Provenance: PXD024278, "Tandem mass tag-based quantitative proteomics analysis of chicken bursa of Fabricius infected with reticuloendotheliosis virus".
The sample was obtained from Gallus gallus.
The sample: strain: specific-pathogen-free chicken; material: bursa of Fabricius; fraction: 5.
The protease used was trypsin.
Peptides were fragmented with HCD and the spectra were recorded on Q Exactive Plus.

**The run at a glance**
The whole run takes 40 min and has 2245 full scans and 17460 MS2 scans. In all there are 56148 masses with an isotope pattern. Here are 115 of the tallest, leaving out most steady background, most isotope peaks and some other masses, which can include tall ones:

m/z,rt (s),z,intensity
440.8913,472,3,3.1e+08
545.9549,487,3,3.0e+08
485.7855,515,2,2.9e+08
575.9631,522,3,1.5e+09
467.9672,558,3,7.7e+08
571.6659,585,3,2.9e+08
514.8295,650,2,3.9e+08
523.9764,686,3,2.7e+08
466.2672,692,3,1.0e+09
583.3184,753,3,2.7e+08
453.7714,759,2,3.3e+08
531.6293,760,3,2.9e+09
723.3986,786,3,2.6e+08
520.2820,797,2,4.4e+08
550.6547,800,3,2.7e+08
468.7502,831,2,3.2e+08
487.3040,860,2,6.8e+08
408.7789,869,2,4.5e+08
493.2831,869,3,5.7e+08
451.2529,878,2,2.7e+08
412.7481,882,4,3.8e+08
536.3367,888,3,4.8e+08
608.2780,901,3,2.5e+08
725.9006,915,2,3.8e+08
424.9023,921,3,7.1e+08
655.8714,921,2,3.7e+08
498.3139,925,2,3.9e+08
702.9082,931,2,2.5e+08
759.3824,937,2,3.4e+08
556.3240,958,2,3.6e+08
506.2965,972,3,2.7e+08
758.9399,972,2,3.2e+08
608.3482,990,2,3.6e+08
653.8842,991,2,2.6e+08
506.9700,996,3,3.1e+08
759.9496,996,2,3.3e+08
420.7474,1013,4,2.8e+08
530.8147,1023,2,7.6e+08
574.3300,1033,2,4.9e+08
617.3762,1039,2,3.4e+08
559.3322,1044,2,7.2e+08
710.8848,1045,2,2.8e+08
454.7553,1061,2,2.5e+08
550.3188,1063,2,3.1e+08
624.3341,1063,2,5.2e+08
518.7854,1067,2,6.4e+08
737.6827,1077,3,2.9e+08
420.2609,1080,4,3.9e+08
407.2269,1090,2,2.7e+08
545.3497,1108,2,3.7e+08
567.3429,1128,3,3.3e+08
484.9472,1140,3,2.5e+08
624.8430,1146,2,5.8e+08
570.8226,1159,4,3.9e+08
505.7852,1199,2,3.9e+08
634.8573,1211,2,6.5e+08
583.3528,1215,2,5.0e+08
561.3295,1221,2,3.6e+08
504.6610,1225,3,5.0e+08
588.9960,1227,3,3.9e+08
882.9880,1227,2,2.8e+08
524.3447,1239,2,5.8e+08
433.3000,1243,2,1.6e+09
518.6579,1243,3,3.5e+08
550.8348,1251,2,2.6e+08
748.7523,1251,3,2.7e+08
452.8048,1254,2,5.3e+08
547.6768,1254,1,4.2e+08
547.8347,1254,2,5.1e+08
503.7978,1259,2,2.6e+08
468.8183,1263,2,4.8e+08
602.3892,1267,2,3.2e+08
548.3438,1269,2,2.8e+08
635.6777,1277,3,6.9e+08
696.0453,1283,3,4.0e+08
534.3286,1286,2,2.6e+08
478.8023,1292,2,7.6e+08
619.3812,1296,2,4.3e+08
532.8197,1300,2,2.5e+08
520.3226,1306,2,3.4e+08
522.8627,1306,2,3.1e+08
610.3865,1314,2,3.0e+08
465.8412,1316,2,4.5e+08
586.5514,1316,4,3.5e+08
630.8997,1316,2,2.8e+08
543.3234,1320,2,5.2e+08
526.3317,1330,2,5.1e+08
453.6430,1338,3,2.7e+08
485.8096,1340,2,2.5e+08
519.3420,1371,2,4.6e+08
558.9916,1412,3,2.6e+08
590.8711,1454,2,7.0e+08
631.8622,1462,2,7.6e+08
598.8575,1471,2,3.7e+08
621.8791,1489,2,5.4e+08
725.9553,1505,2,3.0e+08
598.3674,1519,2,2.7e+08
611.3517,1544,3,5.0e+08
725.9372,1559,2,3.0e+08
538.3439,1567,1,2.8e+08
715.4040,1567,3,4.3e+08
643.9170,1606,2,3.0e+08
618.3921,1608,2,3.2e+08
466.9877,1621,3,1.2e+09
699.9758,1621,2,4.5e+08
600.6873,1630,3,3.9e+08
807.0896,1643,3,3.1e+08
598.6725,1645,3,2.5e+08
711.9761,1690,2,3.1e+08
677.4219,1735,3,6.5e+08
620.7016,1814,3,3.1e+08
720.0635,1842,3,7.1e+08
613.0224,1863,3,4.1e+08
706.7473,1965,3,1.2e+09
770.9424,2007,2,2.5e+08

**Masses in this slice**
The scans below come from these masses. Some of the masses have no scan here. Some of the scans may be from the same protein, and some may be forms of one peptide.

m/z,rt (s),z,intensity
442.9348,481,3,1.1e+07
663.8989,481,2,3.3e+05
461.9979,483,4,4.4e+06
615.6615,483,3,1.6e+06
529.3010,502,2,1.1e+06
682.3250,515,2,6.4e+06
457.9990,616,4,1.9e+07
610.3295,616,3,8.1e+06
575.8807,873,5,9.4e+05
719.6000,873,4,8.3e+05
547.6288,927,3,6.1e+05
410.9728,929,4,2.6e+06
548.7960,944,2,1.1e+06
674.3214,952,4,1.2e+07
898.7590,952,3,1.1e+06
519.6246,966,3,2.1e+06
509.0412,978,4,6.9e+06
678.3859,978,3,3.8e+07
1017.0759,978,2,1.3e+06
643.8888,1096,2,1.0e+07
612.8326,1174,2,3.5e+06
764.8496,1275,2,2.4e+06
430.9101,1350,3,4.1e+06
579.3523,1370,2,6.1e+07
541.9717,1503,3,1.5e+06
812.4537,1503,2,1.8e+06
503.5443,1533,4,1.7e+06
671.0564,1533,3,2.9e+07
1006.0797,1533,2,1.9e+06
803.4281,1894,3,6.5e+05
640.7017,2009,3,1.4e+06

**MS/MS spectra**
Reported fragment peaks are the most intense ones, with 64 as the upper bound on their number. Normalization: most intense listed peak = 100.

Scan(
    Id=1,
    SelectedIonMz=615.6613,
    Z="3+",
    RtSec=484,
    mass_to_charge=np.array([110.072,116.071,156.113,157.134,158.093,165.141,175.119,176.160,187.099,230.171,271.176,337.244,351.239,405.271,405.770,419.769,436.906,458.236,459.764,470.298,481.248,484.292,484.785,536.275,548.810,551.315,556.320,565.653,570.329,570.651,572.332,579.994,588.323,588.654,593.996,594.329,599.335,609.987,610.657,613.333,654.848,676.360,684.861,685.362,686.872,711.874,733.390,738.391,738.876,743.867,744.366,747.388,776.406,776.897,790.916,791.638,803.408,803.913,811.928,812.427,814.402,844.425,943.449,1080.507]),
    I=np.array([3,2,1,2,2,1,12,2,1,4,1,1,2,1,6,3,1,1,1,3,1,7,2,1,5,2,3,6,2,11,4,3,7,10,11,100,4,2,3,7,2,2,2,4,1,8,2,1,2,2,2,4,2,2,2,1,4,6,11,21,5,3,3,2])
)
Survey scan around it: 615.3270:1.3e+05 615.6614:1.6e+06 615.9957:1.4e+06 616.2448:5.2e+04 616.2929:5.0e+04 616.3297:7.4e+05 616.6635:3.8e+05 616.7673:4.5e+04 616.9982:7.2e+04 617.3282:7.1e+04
Annotation:
175.119  y1
351.239  b2++
419.769  b3++
484.292  b4++
548.810  b5++
613.333  b6++
743.867  b8++
158.093  y1-NH3
271.176  y2-NH3
556.320  y5-CH4SO
685.362  y6-CH4SO
814.402  y7-CH4SO
943.449  y8-CH4SO
1080.507  y9-CH4SO
594.329  precursor-CH4SO+++
609.987  precursor-NH3+++
110.072  imm(H)
230.171  cleaved tag
744.366  b8++ iso1
Peptide call: (tmt)-K(tmt)NHEEEM(ox)NALR (prob. 0.90)

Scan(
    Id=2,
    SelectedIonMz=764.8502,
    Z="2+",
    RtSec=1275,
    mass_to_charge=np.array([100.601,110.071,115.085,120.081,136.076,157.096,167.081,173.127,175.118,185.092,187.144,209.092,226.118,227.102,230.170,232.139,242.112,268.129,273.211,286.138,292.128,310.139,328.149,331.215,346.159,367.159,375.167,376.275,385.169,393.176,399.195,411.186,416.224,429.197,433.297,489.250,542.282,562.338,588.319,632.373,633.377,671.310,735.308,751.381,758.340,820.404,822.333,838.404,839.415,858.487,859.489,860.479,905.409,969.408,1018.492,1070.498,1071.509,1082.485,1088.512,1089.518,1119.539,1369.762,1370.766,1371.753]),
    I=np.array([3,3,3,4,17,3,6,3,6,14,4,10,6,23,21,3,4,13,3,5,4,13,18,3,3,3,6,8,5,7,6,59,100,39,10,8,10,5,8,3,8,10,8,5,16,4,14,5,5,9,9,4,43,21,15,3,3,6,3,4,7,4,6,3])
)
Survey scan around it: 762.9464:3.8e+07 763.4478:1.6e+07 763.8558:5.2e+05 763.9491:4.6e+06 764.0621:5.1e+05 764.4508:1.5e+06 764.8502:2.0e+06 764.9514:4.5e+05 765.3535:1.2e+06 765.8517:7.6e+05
Annotation:
175.118  y1
232.139  y2
416.224  y4
735.308  y7
822.333  y8
969.408  y9
1082.485  y10
346.159  b3
399.195  y4-NH3
671.310  y7-CH4SO
758.340  y8-CH4SO
905.409  y9-CH4SO
1018.492  y10-CH4SO
1119.539  y11-CH4SO
227.102  b2-H2O
328.149  b3-H2O
429.197  b4-H2O
542.282  b5-H2O
242.112  int(PSG)
292.128  int(FSG)
120.081  imm(F)
Peptide call: (ac)-TTTTIFSGM(ox)DPSGR (prob. 0.99)

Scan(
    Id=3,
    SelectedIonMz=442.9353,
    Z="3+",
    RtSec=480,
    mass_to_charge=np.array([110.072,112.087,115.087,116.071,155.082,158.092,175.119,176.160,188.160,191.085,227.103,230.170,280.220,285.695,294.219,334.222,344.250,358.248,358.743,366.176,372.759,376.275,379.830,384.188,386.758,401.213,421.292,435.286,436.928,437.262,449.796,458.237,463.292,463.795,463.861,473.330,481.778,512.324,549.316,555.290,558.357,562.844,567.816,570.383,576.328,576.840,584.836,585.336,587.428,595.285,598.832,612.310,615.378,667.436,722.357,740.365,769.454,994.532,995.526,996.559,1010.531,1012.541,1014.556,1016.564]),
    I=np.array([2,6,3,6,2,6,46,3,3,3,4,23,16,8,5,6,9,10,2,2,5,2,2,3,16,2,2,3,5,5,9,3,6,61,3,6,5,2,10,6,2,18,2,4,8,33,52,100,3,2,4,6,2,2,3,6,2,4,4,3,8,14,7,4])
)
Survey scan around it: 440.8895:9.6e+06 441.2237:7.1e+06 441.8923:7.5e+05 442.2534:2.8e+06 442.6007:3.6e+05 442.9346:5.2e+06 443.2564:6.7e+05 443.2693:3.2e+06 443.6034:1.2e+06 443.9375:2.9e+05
Annotation:
175.119  y1
401.213  y3
458.237  y4
555.290  y5
612.310  y6
740.365  y7
587.428  b1
294.219  b1++
358.248  b2++
386.758  b3++
435.286  b4++
463.795  b5++
512.324  b6++
576.840  b7++
158.092  y1-NH3
384.188  y3-NH3
595.285  y6-NH3
722.357  y7-H2O
436.928  precursor-H2O+++
437.262  precursor-NH3+++
112.087  imm(R-NH3)
230.170  cleaved tag
Peptide call: (tmt)-K(tmt)QGPGPER (prob. 0.99)

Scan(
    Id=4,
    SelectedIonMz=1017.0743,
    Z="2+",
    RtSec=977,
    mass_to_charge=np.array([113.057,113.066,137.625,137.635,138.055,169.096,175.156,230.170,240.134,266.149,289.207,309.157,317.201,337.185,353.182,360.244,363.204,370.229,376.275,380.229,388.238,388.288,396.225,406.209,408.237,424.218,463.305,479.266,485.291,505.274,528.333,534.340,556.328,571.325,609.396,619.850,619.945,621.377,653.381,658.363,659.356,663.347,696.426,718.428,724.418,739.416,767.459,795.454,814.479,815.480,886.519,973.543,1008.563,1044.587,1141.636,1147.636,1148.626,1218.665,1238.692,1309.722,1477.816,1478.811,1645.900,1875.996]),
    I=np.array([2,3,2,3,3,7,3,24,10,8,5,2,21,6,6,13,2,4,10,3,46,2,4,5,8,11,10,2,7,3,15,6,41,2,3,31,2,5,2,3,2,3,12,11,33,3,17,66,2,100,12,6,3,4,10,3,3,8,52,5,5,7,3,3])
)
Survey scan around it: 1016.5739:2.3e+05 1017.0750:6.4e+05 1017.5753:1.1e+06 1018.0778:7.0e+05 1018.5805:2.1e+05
Annotation:
376.275  y1
463.305  y2
534.340  y3
621.377  y4
718.428  y5
815.480  y6
886.519  y7
973.543  y8
1044.587  y9
1141.636  y10
571.325  y10++
1238.692  y11
619.850  y11++
1309.722  y12
1477.816  y14
739.416  y14++
1645.900  y16
317.201  b1
388.238  b2
485.291  b3
556.328  b4
653.381  b5
724.418  b6
795.454  b7
1147.636  b11
1218.665  b12
370.229  b2-H2O
289.207  a1
360.244  a2
528.333  a4
696.426  a6
767.459  a7
1008.563  precursor-NH3++
169.096  int(AP)
240.134  int(APA)
266.149  int(PAP)
337.185  int(APAP)
353.182  int(PPAS)
424.218  int(PPASA)
505.274  int(PAPAAP)
230.170  cleaved tag
1478.811  y14 iso1
Peptide call: (tmt)-SAPAPAAPPASAPPSASK(tmt) (prob. 0.99)

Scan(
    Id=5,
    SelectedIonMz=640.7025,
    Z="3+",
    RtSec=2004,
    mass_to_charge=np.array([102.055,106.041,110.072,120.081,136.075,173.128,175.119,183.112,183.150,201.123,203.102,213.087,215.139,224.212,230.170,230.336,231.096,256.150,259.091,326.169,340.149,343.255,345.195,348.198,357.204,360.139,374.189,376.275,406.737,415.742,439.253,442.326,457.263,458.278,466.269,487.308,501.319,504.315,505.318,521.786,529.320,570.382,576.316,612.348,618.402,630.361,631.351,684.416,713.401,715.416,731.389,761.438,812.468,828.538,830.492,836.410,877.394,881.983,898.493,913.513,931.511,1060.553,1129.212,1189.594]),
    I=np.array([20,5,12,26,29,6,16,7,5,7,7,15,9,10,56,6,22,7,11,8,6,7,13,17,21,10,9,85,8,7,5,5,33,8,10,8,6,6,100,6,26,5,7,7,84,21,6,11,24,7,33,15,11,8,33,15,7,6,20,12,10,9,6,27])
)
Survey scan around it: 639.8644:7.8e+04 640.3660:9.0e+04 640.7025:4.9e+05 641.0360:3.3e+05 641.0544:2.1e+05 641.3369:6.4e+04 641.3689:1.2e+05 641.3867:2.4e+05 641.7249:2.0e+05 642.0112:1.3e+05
Annotation:
376.275  y1
505.318  y2
618.402  y3
345.195  b1
458.278  b2
529.320  b3
630.361  b4
830.492  b6
931.511  b7
1060.553  b8
1189.594  b9
487.308  y2-H2O
612.348  b4-H2O
713.401  b5-H2O
812.468  b6-H2O
913.513  b7-H2O
501.319  a3
173.128  int(TV-CO)
183.112  int(TV-H2O)
201.123  int(TV)
203.102  int(TT)
213.087  int(TE-H2O)
231.096  int(TE)
259.091  int(EE)
360.139  int(TEE)
102.055  imm(E)
230.170  cleaved tag
Peptide call: (tmt)-N(deam)LATTVTEEILEK(tmt) (prob. 0.99)

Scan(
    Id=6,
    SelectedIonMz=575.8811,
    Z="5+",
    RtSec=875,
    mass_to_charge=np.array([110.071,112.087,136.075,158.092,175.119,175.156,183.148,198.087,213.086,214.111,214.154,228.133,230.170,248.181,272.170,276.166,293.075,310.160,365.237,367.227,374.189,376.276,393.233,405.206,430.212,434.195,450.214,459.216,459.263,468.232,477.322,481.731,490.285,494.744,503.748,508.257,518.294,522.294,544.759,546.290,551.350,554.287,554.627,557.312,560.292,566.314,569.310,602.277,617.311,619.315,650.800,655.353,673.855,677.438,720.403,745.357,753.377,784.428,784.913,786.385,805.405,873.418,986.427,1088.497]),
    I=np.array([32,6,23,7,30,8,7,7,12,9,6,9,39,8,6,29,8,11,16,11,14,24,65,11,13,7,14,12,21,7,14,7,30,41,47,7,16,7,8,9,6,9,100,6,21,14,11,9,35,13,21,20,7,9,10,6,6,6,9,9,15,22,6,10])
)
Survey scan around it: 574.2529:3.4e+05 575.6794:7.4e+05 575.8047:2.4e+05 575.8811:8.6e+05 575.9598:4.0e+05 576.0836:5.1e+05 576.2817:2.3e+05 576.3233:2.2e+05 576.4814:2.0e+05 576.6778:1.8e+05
Annotation:
175.119  y1
276.166  y2
405.206  y3
518.294  y4
655.353  y5
786.385  y6
873.418  y7
1088.497  y9
544.759  y9++
602.277  y10++
650.800  y11++
434.195  y11+++
367.227  b1
619.315  b3
310.160  b3++
374.189  b4++
468.232  b6++
503.748  b7++
560.292  b8++
617.311  b9++
673.855  b10++
158.092  y1-NH3
459.216  b6-H2O++
494.744  b7-H2O++
213.086  int(PD)
228.133  int(IN)
110.071  imm(H)
112.087  imm(R-NH3)
230.170  cleaved tag
Peptide call: (tmt)-HHN(deam)QSTAINLNNPDSQSMHLETR as its M+1 isotope (prob. 0.90)

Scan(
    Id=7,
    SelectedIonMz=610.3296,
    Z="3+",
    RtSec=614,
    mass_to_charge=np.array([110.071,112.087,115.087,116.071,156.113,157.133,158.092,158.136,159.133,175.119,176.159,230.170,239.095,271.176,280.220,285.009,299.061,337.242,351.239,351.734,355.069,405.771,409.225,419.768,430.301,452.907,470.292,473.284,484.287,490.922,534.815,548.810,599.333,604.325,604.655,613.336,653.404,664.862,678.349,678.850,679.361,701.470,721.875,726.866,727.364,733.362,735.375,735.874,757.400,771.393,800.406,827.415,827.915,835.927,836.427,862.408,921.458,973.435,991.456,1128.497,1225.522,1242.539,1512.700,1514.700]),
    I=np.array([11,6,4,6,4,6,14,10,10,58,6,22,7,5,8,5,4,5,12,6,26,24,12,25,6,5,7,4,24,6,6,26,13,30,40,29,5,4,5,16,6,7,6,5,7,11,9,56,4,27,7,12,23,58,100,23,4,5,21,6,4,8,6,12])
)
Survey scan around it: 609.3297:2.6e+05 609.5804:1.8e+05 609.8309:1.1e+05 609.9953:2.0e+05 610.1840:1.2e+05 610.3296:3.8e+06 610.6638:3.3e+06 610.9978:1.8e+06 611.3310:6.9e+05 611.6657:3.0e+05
Compared with scan 1, the neutral mass is about 16.00 Da lighter. The peaks in common include scan 1's b2++, b3++, b4++, b5++, b6++ and y1. Shifted by that mass, divided by the ion's charge: scan 1's b8++ to 735.874.
Annotation:
175.119  y1
473.284  y4
604.325  y5
733.362  y6
862.408  y7
991.456  y8
1128.497  y9
1242.539  y10
701.470  b2
351.239  b2++
419.768  b3++
484.287  b4++
548.810  b5++
613.336  b6++
678.850  b7++
735.874  b8++
771.393  b9++
158.092  y1-NH3
271.176  y2-NH3
973.435  y8-H2O
1225.522  y10-NH3
726.866  b8-H2O++
727.364  b8-NH3++
604.655  precursor-NH3+++
110.071  imm(H)
112.087  imm(R-NH3)
230.170  cleaved tag
Peptide call: (tmt)-K(tmt)NHEEEMNALR (prob. 0.99)

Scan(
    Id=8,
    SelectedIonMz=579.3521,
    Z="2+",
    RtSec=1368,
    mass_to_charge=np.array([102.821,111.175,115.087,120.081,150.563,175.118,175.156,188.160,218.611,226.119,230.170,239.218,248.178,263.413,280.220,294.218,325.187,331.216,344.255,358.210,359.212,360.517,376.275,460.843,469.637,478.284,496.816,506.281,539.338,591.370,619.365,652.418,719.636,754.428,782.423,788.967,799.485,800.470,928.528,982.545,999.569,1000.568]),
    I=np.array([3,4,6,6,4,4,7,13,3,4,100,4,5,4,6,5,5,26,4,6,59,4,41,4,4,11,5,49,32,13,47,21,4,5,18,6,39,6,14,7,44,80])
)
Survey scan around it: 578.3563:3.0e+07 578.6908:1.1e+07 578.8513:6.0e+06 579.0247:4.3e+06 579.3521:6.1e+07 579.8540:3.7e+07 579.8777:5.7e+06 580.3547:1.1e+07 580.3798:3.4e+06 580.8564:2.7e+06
Annotation: none
Peptide call: no confident match

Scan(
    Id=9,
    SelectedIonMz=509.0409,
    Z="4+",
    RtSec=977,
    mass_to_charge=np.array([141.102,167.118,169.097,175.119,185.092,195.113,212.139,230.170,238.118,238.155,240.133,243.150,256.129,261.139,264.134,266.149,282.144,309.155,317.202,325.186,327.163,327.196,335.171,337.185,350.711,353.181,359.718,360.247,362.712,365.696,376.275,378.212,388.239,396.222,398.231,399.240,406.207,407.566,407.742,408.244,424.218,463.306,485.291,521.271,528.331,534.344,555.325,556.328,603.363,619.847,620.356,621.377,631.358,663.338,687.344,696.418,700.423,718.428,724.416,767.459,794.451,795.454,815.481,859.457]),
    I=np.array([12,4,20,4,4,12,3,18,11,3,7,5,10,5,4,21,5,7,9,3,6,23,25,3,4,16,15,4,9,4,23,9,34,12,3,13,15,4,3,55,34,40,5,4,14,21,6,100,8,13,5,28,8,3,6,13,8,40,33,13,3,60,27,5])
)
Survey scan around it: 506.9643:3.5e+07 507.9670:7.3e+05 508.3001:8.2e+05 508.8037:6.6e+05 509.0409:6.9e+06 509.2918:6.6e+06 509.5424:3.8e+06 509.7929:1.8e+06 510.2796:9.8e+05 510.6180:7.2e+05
Same neutral mass as scan 4, in a different charge state and at about the same time. The peaks in common include that scan's b7, y1, y2, y3, y4, y5, y6 and y11++.
Annotation:
376.275  y1
463.306  y2
534.344  y3
621.377  y4
718.428  y5
359.718  y5++
815.481  y6
408.244  y6++
619.847  y11++
317.202  b1
388.239  b2
485.291  b3
556.328  b4
724.416  b6
795.454  b7
603.363  y4-H2O
700.423  y5-H2O
350.711  y5-H2O++
399.240  y6-H2O++
360.247  a2
528.331  a4
696.418  a6
767.459  a7
141.102  int(AP-CO)
167.118  int(PP-CO)
169.097  int(AP)
185.092  int(PS)
195.113  int(PP)
238.118  int(PAS-H2O)
240.133  int(APA)
256.129  int(PAS)
264.134  int(PPS-H2O)
266.149  int(PAP)
282.144  int(PPS)
327.163  int(PASA)
337.185  int(APAP)
353.181  int(PPAS)
424.218  int(PPASA)
521.271  int(PPASAP)
230.170  cleaved tag
Peptide call: (tmt)-SAPAPAAPPASAPPSASK(tmt) (prob. 0.99)

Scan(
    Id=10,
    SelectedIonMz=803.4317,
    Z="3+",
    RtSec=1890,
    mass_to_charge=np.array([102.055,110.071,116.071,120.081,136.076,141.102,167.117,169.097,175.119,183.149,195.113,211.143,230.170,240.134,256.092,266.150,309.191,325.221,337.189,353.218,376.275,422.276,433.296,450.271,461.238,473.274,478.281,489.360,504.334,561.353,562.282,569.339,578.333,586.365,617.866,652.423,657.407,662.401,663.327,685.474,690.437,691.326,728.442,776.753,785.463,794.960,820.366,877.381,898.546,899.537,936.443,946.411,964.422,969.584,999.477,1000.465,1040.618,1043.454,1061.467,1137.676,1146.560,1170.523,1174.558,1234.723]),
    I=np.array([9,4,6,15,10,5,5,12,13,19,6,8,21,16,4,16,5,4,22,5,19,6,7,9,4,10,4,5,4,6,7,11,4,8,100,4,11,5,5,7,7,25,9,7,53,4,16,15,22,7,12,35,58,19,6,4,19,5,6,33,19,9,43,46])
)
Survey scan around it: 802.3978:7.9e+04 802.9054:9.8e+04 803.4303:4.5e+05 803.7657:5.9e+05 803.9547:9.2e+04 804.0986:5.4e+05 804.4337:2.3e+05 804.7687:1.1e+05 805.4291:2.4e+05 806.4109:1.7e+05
Annotation:
175.119  y1
586.365  y5
657.407  y6
728.442  y7
785.463  y8
898.546  y9
969.584  y10
1040.618  y11
1137.676  y12
569.339  y12++
1234.723  y13
617.866  y13++
794.960  y17++
461.238  b2
562.282  b3
691.326  b4
820.366  b5
877.381  b6
964.422  b7
1061.467  b8
1174.558  b9
946.411  b7-H2O
1043.454  b8-H2O
663.327  a4
1146.560  a9
141.102  int(PA-CO)
167.117  int(PP-CO)
169.097  int(PA)
183.149  int(PL-CO)
195.113  int(PP)
211.143  int(PL)
240.134  int(PAA)
266.150  int(PPA)
353.218  int(PAAL)
450.271  int(PPAAL)
102.055  imm(E)
230.170  cleaved tag
Peptide call: (tmt)-AC(cam)TEEGSPLPPAALGAALGQLR (prob. 0.99)

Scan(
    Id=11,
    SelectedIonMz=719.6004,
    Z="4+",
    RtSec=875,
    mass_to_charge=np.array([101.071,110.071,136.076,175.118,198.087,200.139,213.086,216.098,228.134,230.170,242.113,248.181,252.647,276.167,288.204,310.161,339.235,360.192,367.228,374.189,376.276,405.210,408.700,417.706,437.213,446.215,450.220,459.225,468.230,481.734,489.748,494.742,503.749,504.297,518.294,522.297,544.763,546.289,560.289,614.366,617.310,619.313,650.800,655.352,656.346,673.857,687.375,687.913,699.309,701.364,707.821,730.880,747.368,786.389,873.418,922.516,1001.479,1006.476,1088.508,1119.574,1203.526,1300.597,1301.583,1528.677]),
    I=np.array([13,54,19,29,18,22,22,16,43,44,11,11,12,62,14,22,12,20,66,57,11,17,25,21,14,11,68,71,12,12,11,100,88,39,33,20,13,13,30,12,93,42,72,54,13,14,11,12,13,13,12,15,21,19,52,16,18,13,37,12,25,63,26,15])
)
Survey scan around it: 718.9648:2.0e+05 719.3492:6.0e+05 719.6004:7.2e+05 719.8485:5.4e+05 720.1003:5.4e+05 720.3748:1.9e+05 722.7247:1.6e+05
Annotation:
175.118  y1
276.167  y2
405.210  y3
518.294  y4
655.352  y5
786.389  y6
873.418  y7
437.213  y7++
1001.479  y8
1088.508  y9
544.763  y9++
1203.526  y10
1300.597  y11
650.800  y11++
707.821  y12++
1528.677  y13
367.228  b1
252.647  b2++
619.313  b3
310.161  b3++
747.368  b4
374.189  b4++
417.706  b5++
468.230  b6++
1006.476  b7
503.749  b7++
1119.574  b8
560.289  b8++
617.310  b9++
673.857  b10++
730.880  b11++
699.309  y12-NH3++
408.700  b5-H2O++
459.225  b6-H2O++
494.742  b7-H2O++
339.235  a1
198.087  int(QS-H2O)
200.139  int(IN-CO)
213.086  int(PD)
216.098  int(QS)
228.134  int(IN)
101.071  imm(Q)
110.071  imm(H)
230.170  cleaved tag
Peptide call: (tmt)-HHN(deam)QSTAINLNNPDSQSMHLETR as its M+1 isotope (prob. 0.90)

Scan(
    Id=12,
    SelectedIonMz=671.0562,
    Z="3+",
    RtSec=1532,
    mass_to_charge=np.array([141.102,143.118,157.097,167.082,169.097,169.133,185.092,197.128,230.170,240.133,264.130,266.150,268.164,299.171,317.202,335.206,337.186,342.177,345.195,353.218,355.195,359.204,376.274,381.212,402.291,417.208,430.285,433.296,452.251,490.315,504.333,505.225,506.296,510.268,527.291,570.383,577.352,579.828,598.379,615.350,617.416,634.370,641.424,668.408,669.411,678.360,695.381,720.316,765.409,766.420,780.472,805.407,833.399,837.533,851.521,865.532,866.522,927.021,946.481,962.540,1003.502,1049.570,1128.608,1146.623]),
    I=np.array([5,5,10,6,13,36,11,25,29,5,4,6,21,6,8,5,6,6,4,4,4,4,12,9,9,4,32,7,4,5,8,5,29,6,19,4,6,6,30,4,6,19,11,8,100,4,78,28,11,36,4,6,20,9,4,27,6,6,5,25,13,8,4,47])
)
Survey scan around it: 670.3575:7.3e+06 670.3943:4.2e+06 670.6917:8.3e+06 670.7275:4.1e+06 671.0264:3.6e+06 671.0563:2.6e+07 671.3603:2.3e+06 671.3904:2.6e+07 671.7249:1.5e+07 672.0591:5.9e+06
Annotation:
359.204  y3
527.291  y5
695.381  y7
766.420  y8
962.540  y10
1049.570  y11
1146.623  y12
317.202  b1
430.285  b2
598.379  b4
669.411  b5
865.532  b7
342.177  y3-NH3
510.268  y5-NH3
678.360  y7-NH3
1128.608  y12-H2O
402.291  a2
570.383  a4
837.533  a7
141.102  int(PA-CO)
157.097  int(PS-CO)
167.082  int(PS-H2O)
169.097  int(PA)
169.133  int(PV-CO)
185.092  int(PS)
197.128  int(PV)
240.133  int(PAA)
266.150  int(PAP)
268.164  int(APV)
337.186  int(PAAP)
353.218  int(LPAA)
355.195  int(SPVA)
381.212  int(PVPS)
452.251  int(PSPVA)
230.170  cleaved tag
Peptide call: (tmt)-SLPAAPVPSPVAPAPAPSR (prob. 0.99)

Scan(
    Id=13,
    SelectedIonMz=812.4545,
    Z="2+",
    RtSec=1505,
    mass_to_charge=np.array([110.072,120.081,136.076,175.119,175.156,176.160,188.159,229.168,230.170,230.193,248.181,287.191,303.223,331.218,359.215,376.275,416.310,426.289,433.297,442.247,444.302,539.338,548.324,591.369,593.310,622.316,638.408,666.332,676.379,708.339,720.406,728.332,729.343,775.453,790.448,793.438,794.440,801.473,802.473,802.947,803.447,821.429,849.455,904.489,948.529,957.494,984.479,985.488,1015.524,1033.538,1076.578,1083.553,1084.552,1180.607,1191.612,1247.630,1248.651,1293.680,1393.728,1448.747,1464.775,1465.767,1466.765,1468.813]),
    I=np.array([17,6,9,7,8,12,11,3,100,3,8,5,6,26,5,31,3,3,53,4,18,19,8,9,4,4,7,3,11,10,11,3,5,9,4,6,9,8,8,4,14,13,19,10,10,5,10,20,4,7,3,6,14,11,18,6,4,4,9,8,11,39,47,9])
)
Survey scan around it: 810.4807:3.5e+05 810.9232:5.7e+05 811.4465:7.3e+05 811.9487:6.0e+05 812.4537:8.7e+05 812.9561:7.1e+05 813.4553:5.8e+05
Annotation:
376.275  y1
433.297  y2
548.324  y3
676.379  y4
775.453  y5
904.489  y6
1033.538  y7
1180.607  y8
1293.680  y9
331.218  b1
444.302  b2
591.369  b3
720.406  b4
849.455  b5
948.529  b6
1076.578  b7
1191.612  b8
1248.651  b9
1015.524  y7-H2O
426.289  b2-H2O
303.223  a1
416.310  a2
803.447  precursor-H2O++
120.081  imm(F)
230.170  cleaved tag
Peptide call: (tmt)-TIFEEVQDGK(tmt) (prob. 0.99)

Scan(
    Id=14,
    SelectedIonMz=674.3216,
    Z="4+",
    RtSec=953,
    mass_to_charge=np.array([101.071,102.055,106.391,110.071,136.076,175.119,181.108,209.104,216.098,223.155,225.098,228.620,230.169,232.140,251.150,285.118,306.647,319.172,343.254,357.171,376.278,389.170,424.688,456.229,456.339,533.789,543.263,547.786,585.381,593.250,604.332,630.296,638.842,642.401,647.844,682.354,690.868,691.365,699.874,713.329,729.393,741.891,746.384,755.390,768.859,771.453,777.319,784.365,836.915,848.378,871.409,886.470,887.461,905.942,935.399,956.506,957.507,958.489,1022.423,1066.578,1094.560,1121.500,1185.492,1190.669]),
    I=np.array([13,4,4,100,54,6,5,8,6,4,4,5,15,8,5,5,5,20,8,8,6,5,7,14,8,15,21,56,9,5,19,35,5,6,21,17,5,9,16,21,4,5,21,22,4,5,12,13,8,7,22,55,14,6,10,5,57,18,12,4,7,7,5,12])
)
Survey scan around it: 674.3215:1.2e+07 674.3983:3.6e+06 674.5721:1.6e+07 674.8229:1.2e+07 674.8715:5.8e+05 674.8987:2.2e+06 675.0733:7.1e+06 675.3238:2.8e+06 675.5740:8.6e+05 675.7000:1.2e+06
Annotation:
175.119  y1
232.140  y2
319.172  y3
456.229  y4
228.620  y4++
543.263  y5
630.296  y6
389.170  y7++
424.688  y8++
935.399  y9
1022.423  y10
1185.492  y11
593.250  y11++
343.254  b1
456.339  b2
585.381  b3
642.401  b4
771.453  b5
886.470  b6
957.507  b7
1094.560  b8
547.786  b8++
604.332  b9++
647.844  b10++
691.365  b11++
755.390  b12++
836.915  b13++
306.647  y6-H2O++
713.329  y7-CH4SO
357.171  y7-CH4SO++
784.365  y8-CH4SO
1121.500  y11-CH4SO
638.842  b10-H2O++
682.354  b11-H2O++
746.384  b12-H2O++
1066.578  a8
181.108  int(AH-CO)
209.104  int(AH)
216.098  int(SQ)
223.155  int(HI-CO)
225.098  int(SH)
251.150  int(HI)
101.071  imm(Q)
102.055  imm(E)
110.071  imm(H)
136.076  imm(Y)
230.169  cleaved tag
Peptide call: (tmt)-LLEGEDAHISSQYSSAM(ox)SSHSGR (prob. 0.99)

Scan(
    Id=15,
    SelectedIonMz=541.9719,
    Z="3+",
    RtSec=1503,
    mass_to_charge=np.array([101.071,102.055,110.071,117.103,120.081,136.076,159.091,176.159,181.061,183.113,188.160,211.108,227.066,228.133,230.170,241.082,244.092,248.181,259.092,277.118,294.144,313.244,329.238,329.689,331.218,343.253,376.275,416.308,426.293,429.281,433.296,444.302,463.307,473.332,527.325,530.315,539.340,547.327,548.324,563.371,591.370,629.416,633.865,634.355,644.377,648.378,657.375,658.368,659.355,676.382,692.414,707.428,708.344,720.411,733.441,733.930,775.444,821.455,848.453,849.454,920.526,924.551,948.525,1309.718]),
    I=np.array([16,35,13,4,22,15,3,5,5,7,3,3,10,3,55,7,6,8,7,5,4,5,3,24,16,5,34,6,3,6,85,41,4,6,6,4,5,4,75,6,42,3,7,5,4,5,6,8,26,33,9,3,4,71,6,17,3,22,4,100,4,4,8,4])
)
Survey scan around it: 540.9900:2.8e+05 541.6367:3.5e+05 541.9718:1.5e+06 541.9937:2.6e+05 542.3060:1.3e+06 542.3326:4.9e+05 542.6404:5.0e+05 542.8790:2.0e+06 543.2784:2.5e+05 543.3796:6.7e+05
Same neutral mass as scan 13, at another charge and at about the same time. Shared peaks include that scan's b4, b5, b6, y1, y2, y3, y4 and y5.
Annotation:
376.275  y1
433.296  y2
548.324  y3
676.382  y4
775.444  y5
331.218  b1
444.302  b2
591.370  b3
720.411  b4
849.454  b5
948.525  b6
530.315  y3-H2O
658.368  y4-H2O
659.355  y4-NH3
329.689  y4-H2O++
426.293  b2-H2O
416.308  a2
563.371  a3
692.414  a4
821.455  a5
920.526  a6
228.133  int(VQ)
241.082  int(EE-H2O)
244.092  int(QD)
259.092  int(EE)
277.118  int(FE)
101.071  imm(Q)
102.055  imm(E)
120.081  imm(F)
230.170  cleaved tag
Peptide call: (tmt)-TIFEEVQDGK(tmt) (prob. 0.99)

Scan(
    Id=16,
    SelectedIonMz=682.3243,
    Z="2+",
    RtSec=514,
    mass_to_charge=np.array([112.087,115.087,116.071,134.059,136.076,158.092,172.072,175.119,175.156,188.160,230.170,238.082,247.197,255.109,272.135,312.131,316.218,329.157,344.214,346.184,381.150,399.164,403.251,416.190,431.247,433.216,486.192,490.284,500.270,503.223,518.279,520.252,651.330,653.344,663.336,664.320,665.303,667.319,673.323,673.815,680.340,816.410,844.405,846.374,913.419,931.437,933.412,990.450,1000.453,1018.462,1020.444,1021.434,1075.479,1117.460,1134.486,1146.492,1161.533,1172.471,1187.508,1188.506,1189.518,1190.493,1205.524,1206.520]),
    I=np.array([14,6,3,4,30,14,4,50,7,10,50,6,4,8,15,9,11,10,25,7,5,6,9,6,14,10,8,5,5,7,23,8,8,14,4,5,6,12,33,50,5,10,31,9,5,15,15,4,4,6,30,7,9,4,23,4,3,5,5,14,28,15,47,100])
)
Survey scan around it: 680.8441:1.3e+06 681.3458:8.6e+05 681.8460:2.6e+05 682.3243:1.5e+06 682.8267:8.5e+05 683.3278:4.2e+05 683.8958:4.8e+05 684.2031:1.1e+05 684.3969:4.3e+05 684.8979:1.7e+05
Annotation: none
Peptide call: unknown

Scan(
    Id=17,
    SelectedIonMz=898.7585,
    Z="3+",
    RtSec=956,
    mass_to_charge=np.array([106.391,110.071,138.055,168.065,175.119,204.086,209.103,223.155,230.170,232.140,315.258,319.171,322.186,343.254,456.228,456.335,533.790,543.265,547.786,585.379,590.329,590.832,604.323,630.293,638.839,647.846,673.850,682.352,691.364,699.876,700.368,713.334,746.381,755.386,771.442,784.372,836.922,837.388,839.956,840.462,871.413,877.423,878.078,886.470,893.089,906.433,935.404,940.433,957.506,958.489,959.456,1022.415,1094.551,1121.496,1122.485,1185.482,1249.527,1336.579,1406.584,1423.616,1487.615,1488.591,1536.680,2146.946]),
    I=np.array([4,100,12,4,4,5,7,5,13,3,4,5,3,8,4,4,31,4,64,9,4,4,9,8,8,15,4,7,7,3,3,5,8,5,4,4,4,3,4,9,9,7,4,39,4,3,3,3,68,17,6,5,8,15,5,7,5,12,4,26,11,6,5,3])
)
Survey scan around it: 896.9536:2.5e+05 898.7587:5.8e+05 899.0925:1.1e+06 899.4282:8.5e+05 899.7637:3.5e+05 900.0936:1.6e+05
Same neutral mass as scan 14, in a different charge state and at about the same time. The peaks in common include that scan's y2, y3, y4, y5, y6, y9, y10 and y11.
Annotation:
175.119  y1
232.140  y2
319.171  y3
456.228  y4
543.265  y5
630.293  y6
935.404  y9
1022.415  y10
1185.482  y11
1487.615  y14
343.254  b1
456.335  b2
585.379  b3
771.442  b5
886.470  b6
957.506  b7
1094.551  b8
547.786  b8++
604.323  b9++
647.846  b10++
691.364  b11++
755.386  b12++
836.922  b13++
959.456  b16++
713.334  y7-CH4SO
784.372  y8-CH4SO
1121.496  y11-CH4SO
1336.579  y13-CH4SO
1423.616  y14-CH4SO
638.839  b10-H2O++
682.352  b11-H2O++
746.381  b12-H2O++
315.258  a1
877.423  precursor-CH4SO+++
893.089  precursor-NH3+++
209.103  int(AH)
322.186  int(AHI)
110.071  imm(H)
230.170  cleaved tag
Peptide call: (tmt)-LLEGEDAHISSQYSSAM(ox)SSHSGR (prob. 0.99)

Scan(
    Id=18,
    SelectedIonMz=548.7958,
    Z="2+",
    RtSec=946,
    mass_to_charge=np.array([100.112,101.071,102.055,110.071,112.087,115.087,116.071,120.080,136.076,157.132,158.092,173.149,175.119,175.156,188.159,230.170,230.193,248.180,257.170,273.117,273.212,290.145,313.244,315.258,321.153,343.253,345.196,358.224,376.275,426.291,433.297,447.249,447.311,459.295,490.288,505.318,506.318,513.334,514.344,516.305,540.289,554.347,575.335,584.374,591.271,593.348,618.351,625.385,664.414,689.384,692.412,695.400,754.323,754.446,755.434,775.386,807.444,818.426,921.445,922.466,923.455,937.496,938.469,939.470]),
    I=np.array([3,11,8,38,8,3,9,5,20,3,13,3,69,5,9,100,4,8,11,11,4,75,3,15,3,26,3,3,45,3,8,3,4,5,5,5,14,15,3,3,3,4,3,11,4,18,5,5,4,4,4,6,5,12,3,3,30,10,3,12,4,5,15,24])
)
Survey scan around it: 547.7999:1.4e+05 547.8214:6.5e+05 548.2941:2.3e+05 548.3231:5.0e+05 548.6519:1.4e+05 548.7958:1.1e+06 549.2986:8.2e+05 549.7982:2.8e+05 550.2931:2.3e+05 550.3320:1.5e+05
Annotation:
175.119  y1
290.145  y2
591.271  y5
343.253  b1
506.318  b2
593.348  b3
692.412  b4
807.444  b5
922.466  b6
158.092  y1-NH3
273.117  y2-NH3
575.335  b3-H2O
315.258  a1
112.087  imm(R-NH3)
136.076  imm(Y)
230.170  cleaved tag
Peptide call: (tmt)-LYSVDDR (prob. 0.99)

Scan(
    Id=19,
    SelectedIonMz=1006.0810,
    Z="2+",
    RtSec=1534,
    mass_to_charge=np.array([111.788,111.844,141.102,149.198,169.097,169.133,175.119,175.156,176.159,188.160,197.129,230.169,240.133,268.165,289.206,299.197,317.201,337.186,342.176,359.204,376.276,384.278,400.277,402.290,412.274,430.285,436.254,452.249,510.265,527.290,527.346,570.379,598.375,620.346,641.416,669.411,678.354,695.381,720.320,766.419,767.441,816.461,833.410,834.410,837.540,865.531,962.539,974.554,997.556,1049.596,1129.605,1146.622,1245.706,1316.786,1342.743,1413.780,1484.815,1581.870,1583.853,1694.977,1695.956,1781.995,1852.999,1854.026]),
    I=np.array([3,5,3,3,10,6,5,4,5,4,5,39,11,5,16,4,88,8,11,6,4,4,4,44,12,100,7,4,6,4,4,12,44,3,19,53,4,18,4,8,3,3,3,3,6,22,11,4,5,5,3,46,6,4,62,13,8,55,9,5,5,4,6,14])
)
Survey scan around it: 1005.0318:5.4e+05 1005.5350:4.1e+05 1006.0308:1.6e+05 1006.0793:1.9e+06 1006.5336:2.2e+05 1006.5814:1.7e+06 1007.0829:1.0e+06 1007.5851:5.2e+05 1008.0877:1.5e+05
The same neutral mass as scan 12, at another charge and at about the same time. Recurring here: scan 12's b5, b7, y3, y5, y7, y8, y10 and y12.
Annotation:
175.119  y1
359.204  y3
527.290  y5
695.381  y7
766.419  y8
962.539  y10
1146.622  y12
1342.743  y14
1413.780  y15
1484.815  y16
1581.870  y17
317.201  b1
430.285  b2
598.375  b4
669.411  b5
865.531  b7
342.176  y3-NH3
510.265  y5-NH3
678.354  y7-NH3
1129.605  y12-NH3
412.274  b2-H2O
289.206  a1
402.290  a2
570.379  a4
641.416  a5
837.540  a7
997.556  precursor-NH3++
141.102  int(PA-CO)
169.097  int(PA)
169.133  int(PV-CO)
197.129  int(PV)
240.133  int(PAA)
268.165  int(APV)
337.186  int(PAAP)
436.254  int(PAAPV)
452.249  int(PSPVA)
230.169  cleaved tag
Peptide call: (tmt)-SLPAAPVPSPVAPAPAPSR (prob. 0.99)

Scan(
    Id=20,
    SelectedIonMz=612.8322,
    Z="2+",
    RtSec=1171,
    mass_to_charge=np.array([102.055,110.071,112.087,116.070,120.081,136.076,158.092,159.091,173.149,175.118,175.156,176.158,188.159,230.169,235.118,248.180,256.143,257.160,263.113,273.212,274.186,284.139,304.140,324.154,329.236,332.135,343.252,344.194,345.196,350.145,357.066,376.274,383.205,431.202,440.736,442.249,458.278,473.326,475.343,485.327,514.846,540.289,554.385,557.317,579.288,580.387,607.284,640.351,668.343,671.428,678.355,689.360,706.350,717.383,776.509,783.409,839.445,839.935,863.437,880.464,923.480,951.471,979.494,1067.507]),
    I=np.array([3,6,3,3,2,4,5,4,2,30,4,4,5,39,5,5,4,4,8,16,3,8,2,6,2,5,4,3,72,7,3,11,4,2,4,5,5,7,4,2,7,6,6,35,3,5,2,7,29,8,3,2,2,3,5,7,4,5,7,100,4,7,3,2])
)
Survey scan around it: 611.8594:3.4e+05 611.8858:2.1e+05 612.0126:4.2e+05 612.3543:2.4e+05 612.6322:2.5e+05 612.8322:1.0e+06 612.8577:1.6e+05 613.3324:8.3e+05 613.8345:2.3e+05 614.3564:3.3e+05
Annotation:
175.118  y1
274.186  y2
557.317  y4
783.409  y6
880.464  y7
440.736  y7++
345.196  b1
442.249  b2
668.343  b4
951.471  b6
158.092  y1-NH3
257.160  y2-NH3
540.289  y4-NH3
383.205  y6-H2O++
863.437  y7-NH3
640.351  a4
923.480  a6
256.143  int(PW-CO)
284.139  int(PW)
324.154  int(PPE)
607.284  int(PPEPW)
706.350  int(PPEPWV)
102.055  imm(E)
112.087  imm(R-NH3)
159.091  imm(W)
230.169  cleaved tag
Peptide call: (tmt)-DPPEPWVR (prob. 0.98)

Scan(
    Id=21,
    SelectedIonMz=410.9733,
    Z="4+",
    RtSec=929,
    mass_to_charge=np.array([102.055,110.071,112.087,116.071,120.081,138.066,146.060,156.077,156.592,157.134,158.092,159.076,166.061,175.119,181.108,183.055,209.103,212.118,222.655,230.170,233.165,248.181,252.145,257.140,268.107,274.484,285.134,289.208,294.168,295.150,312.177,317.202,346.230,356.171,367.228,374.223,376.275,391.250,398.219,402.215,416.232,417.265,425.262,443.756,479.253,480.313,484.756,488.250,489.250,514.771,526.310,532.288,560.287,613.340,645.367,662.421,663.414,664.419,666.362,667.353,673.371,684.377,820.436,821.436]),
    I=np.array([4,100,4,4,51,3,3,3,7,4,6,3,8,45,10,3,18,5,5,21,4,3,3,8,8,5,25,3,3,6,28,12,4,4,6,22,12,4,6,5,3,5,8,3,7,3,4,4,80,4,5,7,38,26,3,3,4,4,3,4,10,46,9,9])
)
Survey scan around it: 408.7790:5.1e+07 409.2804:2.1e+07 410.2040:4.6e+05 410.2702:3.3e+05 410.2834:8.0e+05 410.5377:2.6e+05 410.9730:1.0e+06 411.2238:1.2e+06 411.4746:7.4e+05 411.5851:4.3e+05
Annotation:
175.119  y1
312.177  y2
156.592  y2++
425.262  y3
526.310  y4
613.340  y5
684.377  y6
821.436  y7
274.484  y7+++
484.756  y8++
317.202  b1
374.223  b2
489.250  b3
560.287  b4
673.371  b5
820.436  b6
479.253  b7++
514.771  b8++
158.092  y1-NH3
294.168  y2-H2O
295.150  y2-NH3
666.362  y6-H2O
667.353  y6-NH3
402.215  y7-H2O++
532.288  y9-H2O++
289.208  a1
346.230  a2
159.076  int(AS)
181.108  int(HA-CO)
209.103  int(HA)
257.140  int(FH-CO)
285.134  int(FH)
356.171  int(FHA)
398.219  int(LFH)
110.071  imm(H)
112.087  imm(R-NH3)
120.081  imm(F)
230.170  cleaved tag
Peptide call: (tmt)-SGN(deam)ALFHASTLHR (prob. 0.99)

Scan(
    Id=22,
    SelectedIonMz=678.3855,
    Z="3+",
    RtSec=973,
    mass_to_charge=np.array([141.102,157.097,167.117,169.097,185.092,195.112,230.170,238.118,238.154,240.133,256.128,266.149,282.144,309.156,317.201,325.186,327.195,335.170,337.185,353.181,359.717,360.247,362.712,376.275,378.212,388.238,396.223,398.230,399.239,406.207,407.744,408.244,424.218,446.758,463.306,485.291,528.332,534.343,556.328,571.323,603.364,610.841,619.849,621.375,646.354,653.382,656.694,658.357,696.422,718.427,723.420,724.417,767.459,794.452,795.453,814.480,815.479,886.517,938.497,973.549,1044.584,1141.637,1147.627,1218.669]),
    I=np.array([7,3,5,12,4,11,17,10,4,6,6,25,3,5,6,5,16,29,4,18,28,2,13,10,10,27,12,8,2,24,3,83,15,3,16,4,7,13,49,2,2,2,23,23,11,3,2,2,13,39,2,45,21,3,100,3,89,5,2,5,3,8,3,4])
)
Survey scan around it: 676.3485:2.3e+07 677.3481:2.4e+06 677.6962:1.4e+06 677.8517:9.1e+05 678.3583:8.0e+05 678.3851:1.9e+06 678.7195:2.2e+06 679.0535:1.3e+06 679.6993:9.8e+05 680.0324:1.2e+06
Same neutral mass as scan 9, in a different charge state and at about the same time. Shared peaks include scan 9's y2, y3, y4, y5, y5++, y6, y6++ and y11++.
Annotation:
376.275  y1
463.306  y2
534.343  y3
621.375  y4
718.427  y5
359.717  y5++
815.479  y6
408.244  y6++
886.517  y7
973.549  y8
1044.584  y9
1141.637  y10
571.323  y10++
619.849  y11++
317.201  b1
388.238  b2
485.291  b3
556.328  b4
653.382  b5
724.417  b6
795.453  b7
1147.627  b11
1218.669  b12
603.364  y4-H2O
399.239  y6-H2O++
610.841  y11-H2O++
360.247  a2
528.332  a4
696.422  a6
767.459  a7
141.102  int(AP-CO)
157.097  int(PS-CO)
167.117  int(PP-CO)
169.097  int(AP)
185.092  int(PS)
195.112  int(PP)
238.118  int(PAS-H2O)
240.133  int(APA)
256.128  int(PAS)
266.149  int(PAP)
282.144  int(PPS)
337.185  int(APAP)
353.181  int(PPAS)
424.218  int(PPASA)
230.170  cleaved tag
Peptide call: (tmt)-SAPAPAAPPASAPPSASK(tmt) (prob. 0.99)

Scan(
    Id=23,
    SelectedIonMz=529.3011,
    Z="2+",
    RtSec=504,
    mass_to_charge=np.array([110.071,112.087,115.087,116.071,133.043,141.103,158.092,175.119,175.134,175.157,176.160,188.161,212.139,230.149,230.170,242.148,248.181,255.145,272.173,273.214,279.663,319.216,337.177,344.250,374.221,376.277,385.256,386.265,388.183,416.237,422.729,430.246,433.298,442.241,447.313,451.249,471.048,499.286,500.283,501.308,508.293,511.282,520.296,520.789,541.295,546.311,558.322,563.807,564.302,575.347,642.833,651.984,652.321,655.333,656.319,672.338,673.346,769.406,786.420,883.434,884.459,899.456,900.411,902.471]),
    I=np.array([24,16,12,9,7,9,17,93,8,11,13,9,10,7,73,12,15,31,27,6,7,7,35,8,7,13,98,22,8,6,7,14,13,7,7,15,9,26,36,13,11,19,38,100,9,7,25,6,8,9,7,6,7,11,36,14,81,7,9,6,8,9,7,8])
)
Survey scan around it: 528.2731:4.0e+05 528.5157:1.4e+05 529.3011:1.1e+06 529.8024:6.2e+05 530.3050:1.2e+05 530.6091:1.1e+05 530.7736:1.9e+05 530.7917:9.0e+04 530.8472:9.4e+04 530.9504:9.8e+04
Annotation:
175.119  y1
272.173  y2
385.256  y3
500.283  y4
672.338  y6
386.265  b1
558.322  b3
673.346  b4
337.177  b4++
786.420  b5
442.241  b6++
158.092  y1-NH3
255.145  y2-NH3
541.295  b3-NH3
655.333  b4-H2O
656.319  b4-NH3
769.406  b5-NH3
520.296  precursor-H2O++
520.789  precursor-NH3++
112.087  imm(R-NH3)
230.170  cleaved tag
Peptide call: (tmt)-RGDDLPR (prob. 0.98)

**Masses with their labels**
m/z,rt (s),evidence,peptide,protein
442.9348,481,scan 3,(tmt)-K(tmt)QGPGPER,KRT14 (or a close relative)
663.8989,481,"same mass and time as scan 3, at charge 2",(tmt)-K(tmt)QGPGPER,KRT14 (or a close relative)
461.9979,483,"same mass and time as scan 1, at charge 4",(tmt)-K(tmt)NHEEEM(ox)NALR,KRT14 (or a close relative)
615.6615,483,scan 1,(tmt)-K(tmt)NHEEEM(ox)NALR,KRT14 (or a close relative)
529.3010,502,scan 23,(tmt)-RGDDLPR,EIF3A
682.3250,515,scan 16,unlabelled,-
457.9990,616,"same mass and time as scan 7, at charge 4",(tmt)-K(tmt)NHEEEMNALR,KRT14 (or a close relative)
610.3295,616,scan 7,(tmt)-K(tmt)NHEEEMNALR,KRT14 (or a close relative)
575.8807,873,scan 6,(tmt)-HHN(deam)QSTAINLNNPDSQSMHLETR as its M+1 isotope,EIF3A
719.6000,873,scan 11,(tmt)-HHN(deam)QSTAINLNNPDSQSMHLETR as its M+1 isotope,EIF3A
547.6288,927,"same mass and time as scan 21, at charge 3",(tmt)-SGN(deam)ALFHASTLHR,EIF3A
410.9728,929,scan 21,(tmt)-SGN(deam)ALFHASTLHR,EIF3A
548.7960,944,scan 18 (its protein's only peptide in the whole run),(tmt)-LYSVDDR,CANT1 (rests on one peptide)
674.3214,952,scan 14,(tmt)-LLEGEDAHISSQYSSAM(ox)SSHSGR,KRT14 (or a close relative)
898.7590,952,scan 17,(tmt)-LLEGEDAHISSQYSSAM(ox)SSHSGR,KRT14 (or a close relative)
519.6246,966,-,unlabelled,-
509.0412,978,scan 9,(tmt)-SAPAPAAPPASAPPSASK(tmt),EIF3A
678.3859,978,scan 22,(tmt)-SAPAPAAPPASAPPSASK(tmt),EIF3A
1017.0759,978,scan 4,(tmt)-SAPAPAAPPASAPPSASK(tmt),EIF3A
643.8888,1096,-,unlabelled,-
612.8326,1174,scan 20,(tmt)-DPPEPWVR,Choline/carnitine acyltransferase domain-containing protein (A0A8V0X299)
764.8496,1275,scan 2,(ac)-TTTTIFSGM(ox)DPSGR,Hematological and neurological expressed 1 protein (Q5ZMA4)
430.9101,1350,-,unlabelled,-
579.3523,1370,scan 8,unlabelled,-
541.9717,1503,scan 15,(tmt)-TIFEEVQDGK(tmt),a variant or close relative of KRT14
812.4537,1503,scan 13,(tmt)-TIFEEVQDGK(tmt),a variant or close relative of KRT14
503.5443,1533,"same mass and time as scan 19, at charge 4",(tmt)-SLPAAPVPSPVAPAPAPSR,Hematological and neurological expressed 1 protein (Q5ZMA4)
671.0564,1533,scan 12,(tmt)-SLPAAPVPSPVAPAPAPSR,Hematological and neurological expressed 1 protein (Q5ZMA4)
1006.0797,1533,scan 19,(tmt)-SLPAAPVPSPVAPAPAPSR,Hematological and neurological expressed 1 protein (Q5ZMA4)
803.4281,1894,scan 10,(tmt)-AC(cam)TEEGSPLPPAALGAALGQLR,Choline/carnitine acyltransferase domain-containing protein (A0A8V0X299)
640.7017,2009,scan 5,(tmt)-N(deam)LATTVTEEILEK(tmt),HNRNPR

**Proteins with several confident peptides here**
- Scans 1, 3, 7, 13, 14, 15 and 17: 4 peptides of Keratin, type I cytoskeletal 14 (KRT14, Q6PVZ1) or of its close relatives.
- Scans 2, 12 and 19: 2 peptides of Hematological and neurological expressed 1 protein (RCJMB04_2l14, Q5ZMA4). These scans cover residues 2-15 and 125-143 of its 156 residues.
- Scans 4, 6, 9, 11, 21, 22 and 23: 4 peptides of Eukaryotic translation initiation factor 3 subunit A (EIF3A, A0A8V0XE72). These scans cover residues 211-233, 286-298, 933-939 and 1338-1355 of its 1394 residues.
- Scans 10 and 20: 2 peptides of Choline/carnitine acyltransferase domain-containing protein (LOC121108659, A0A8V0X299). These scans cover residues 130-137 and 179-200 of its 669 residues.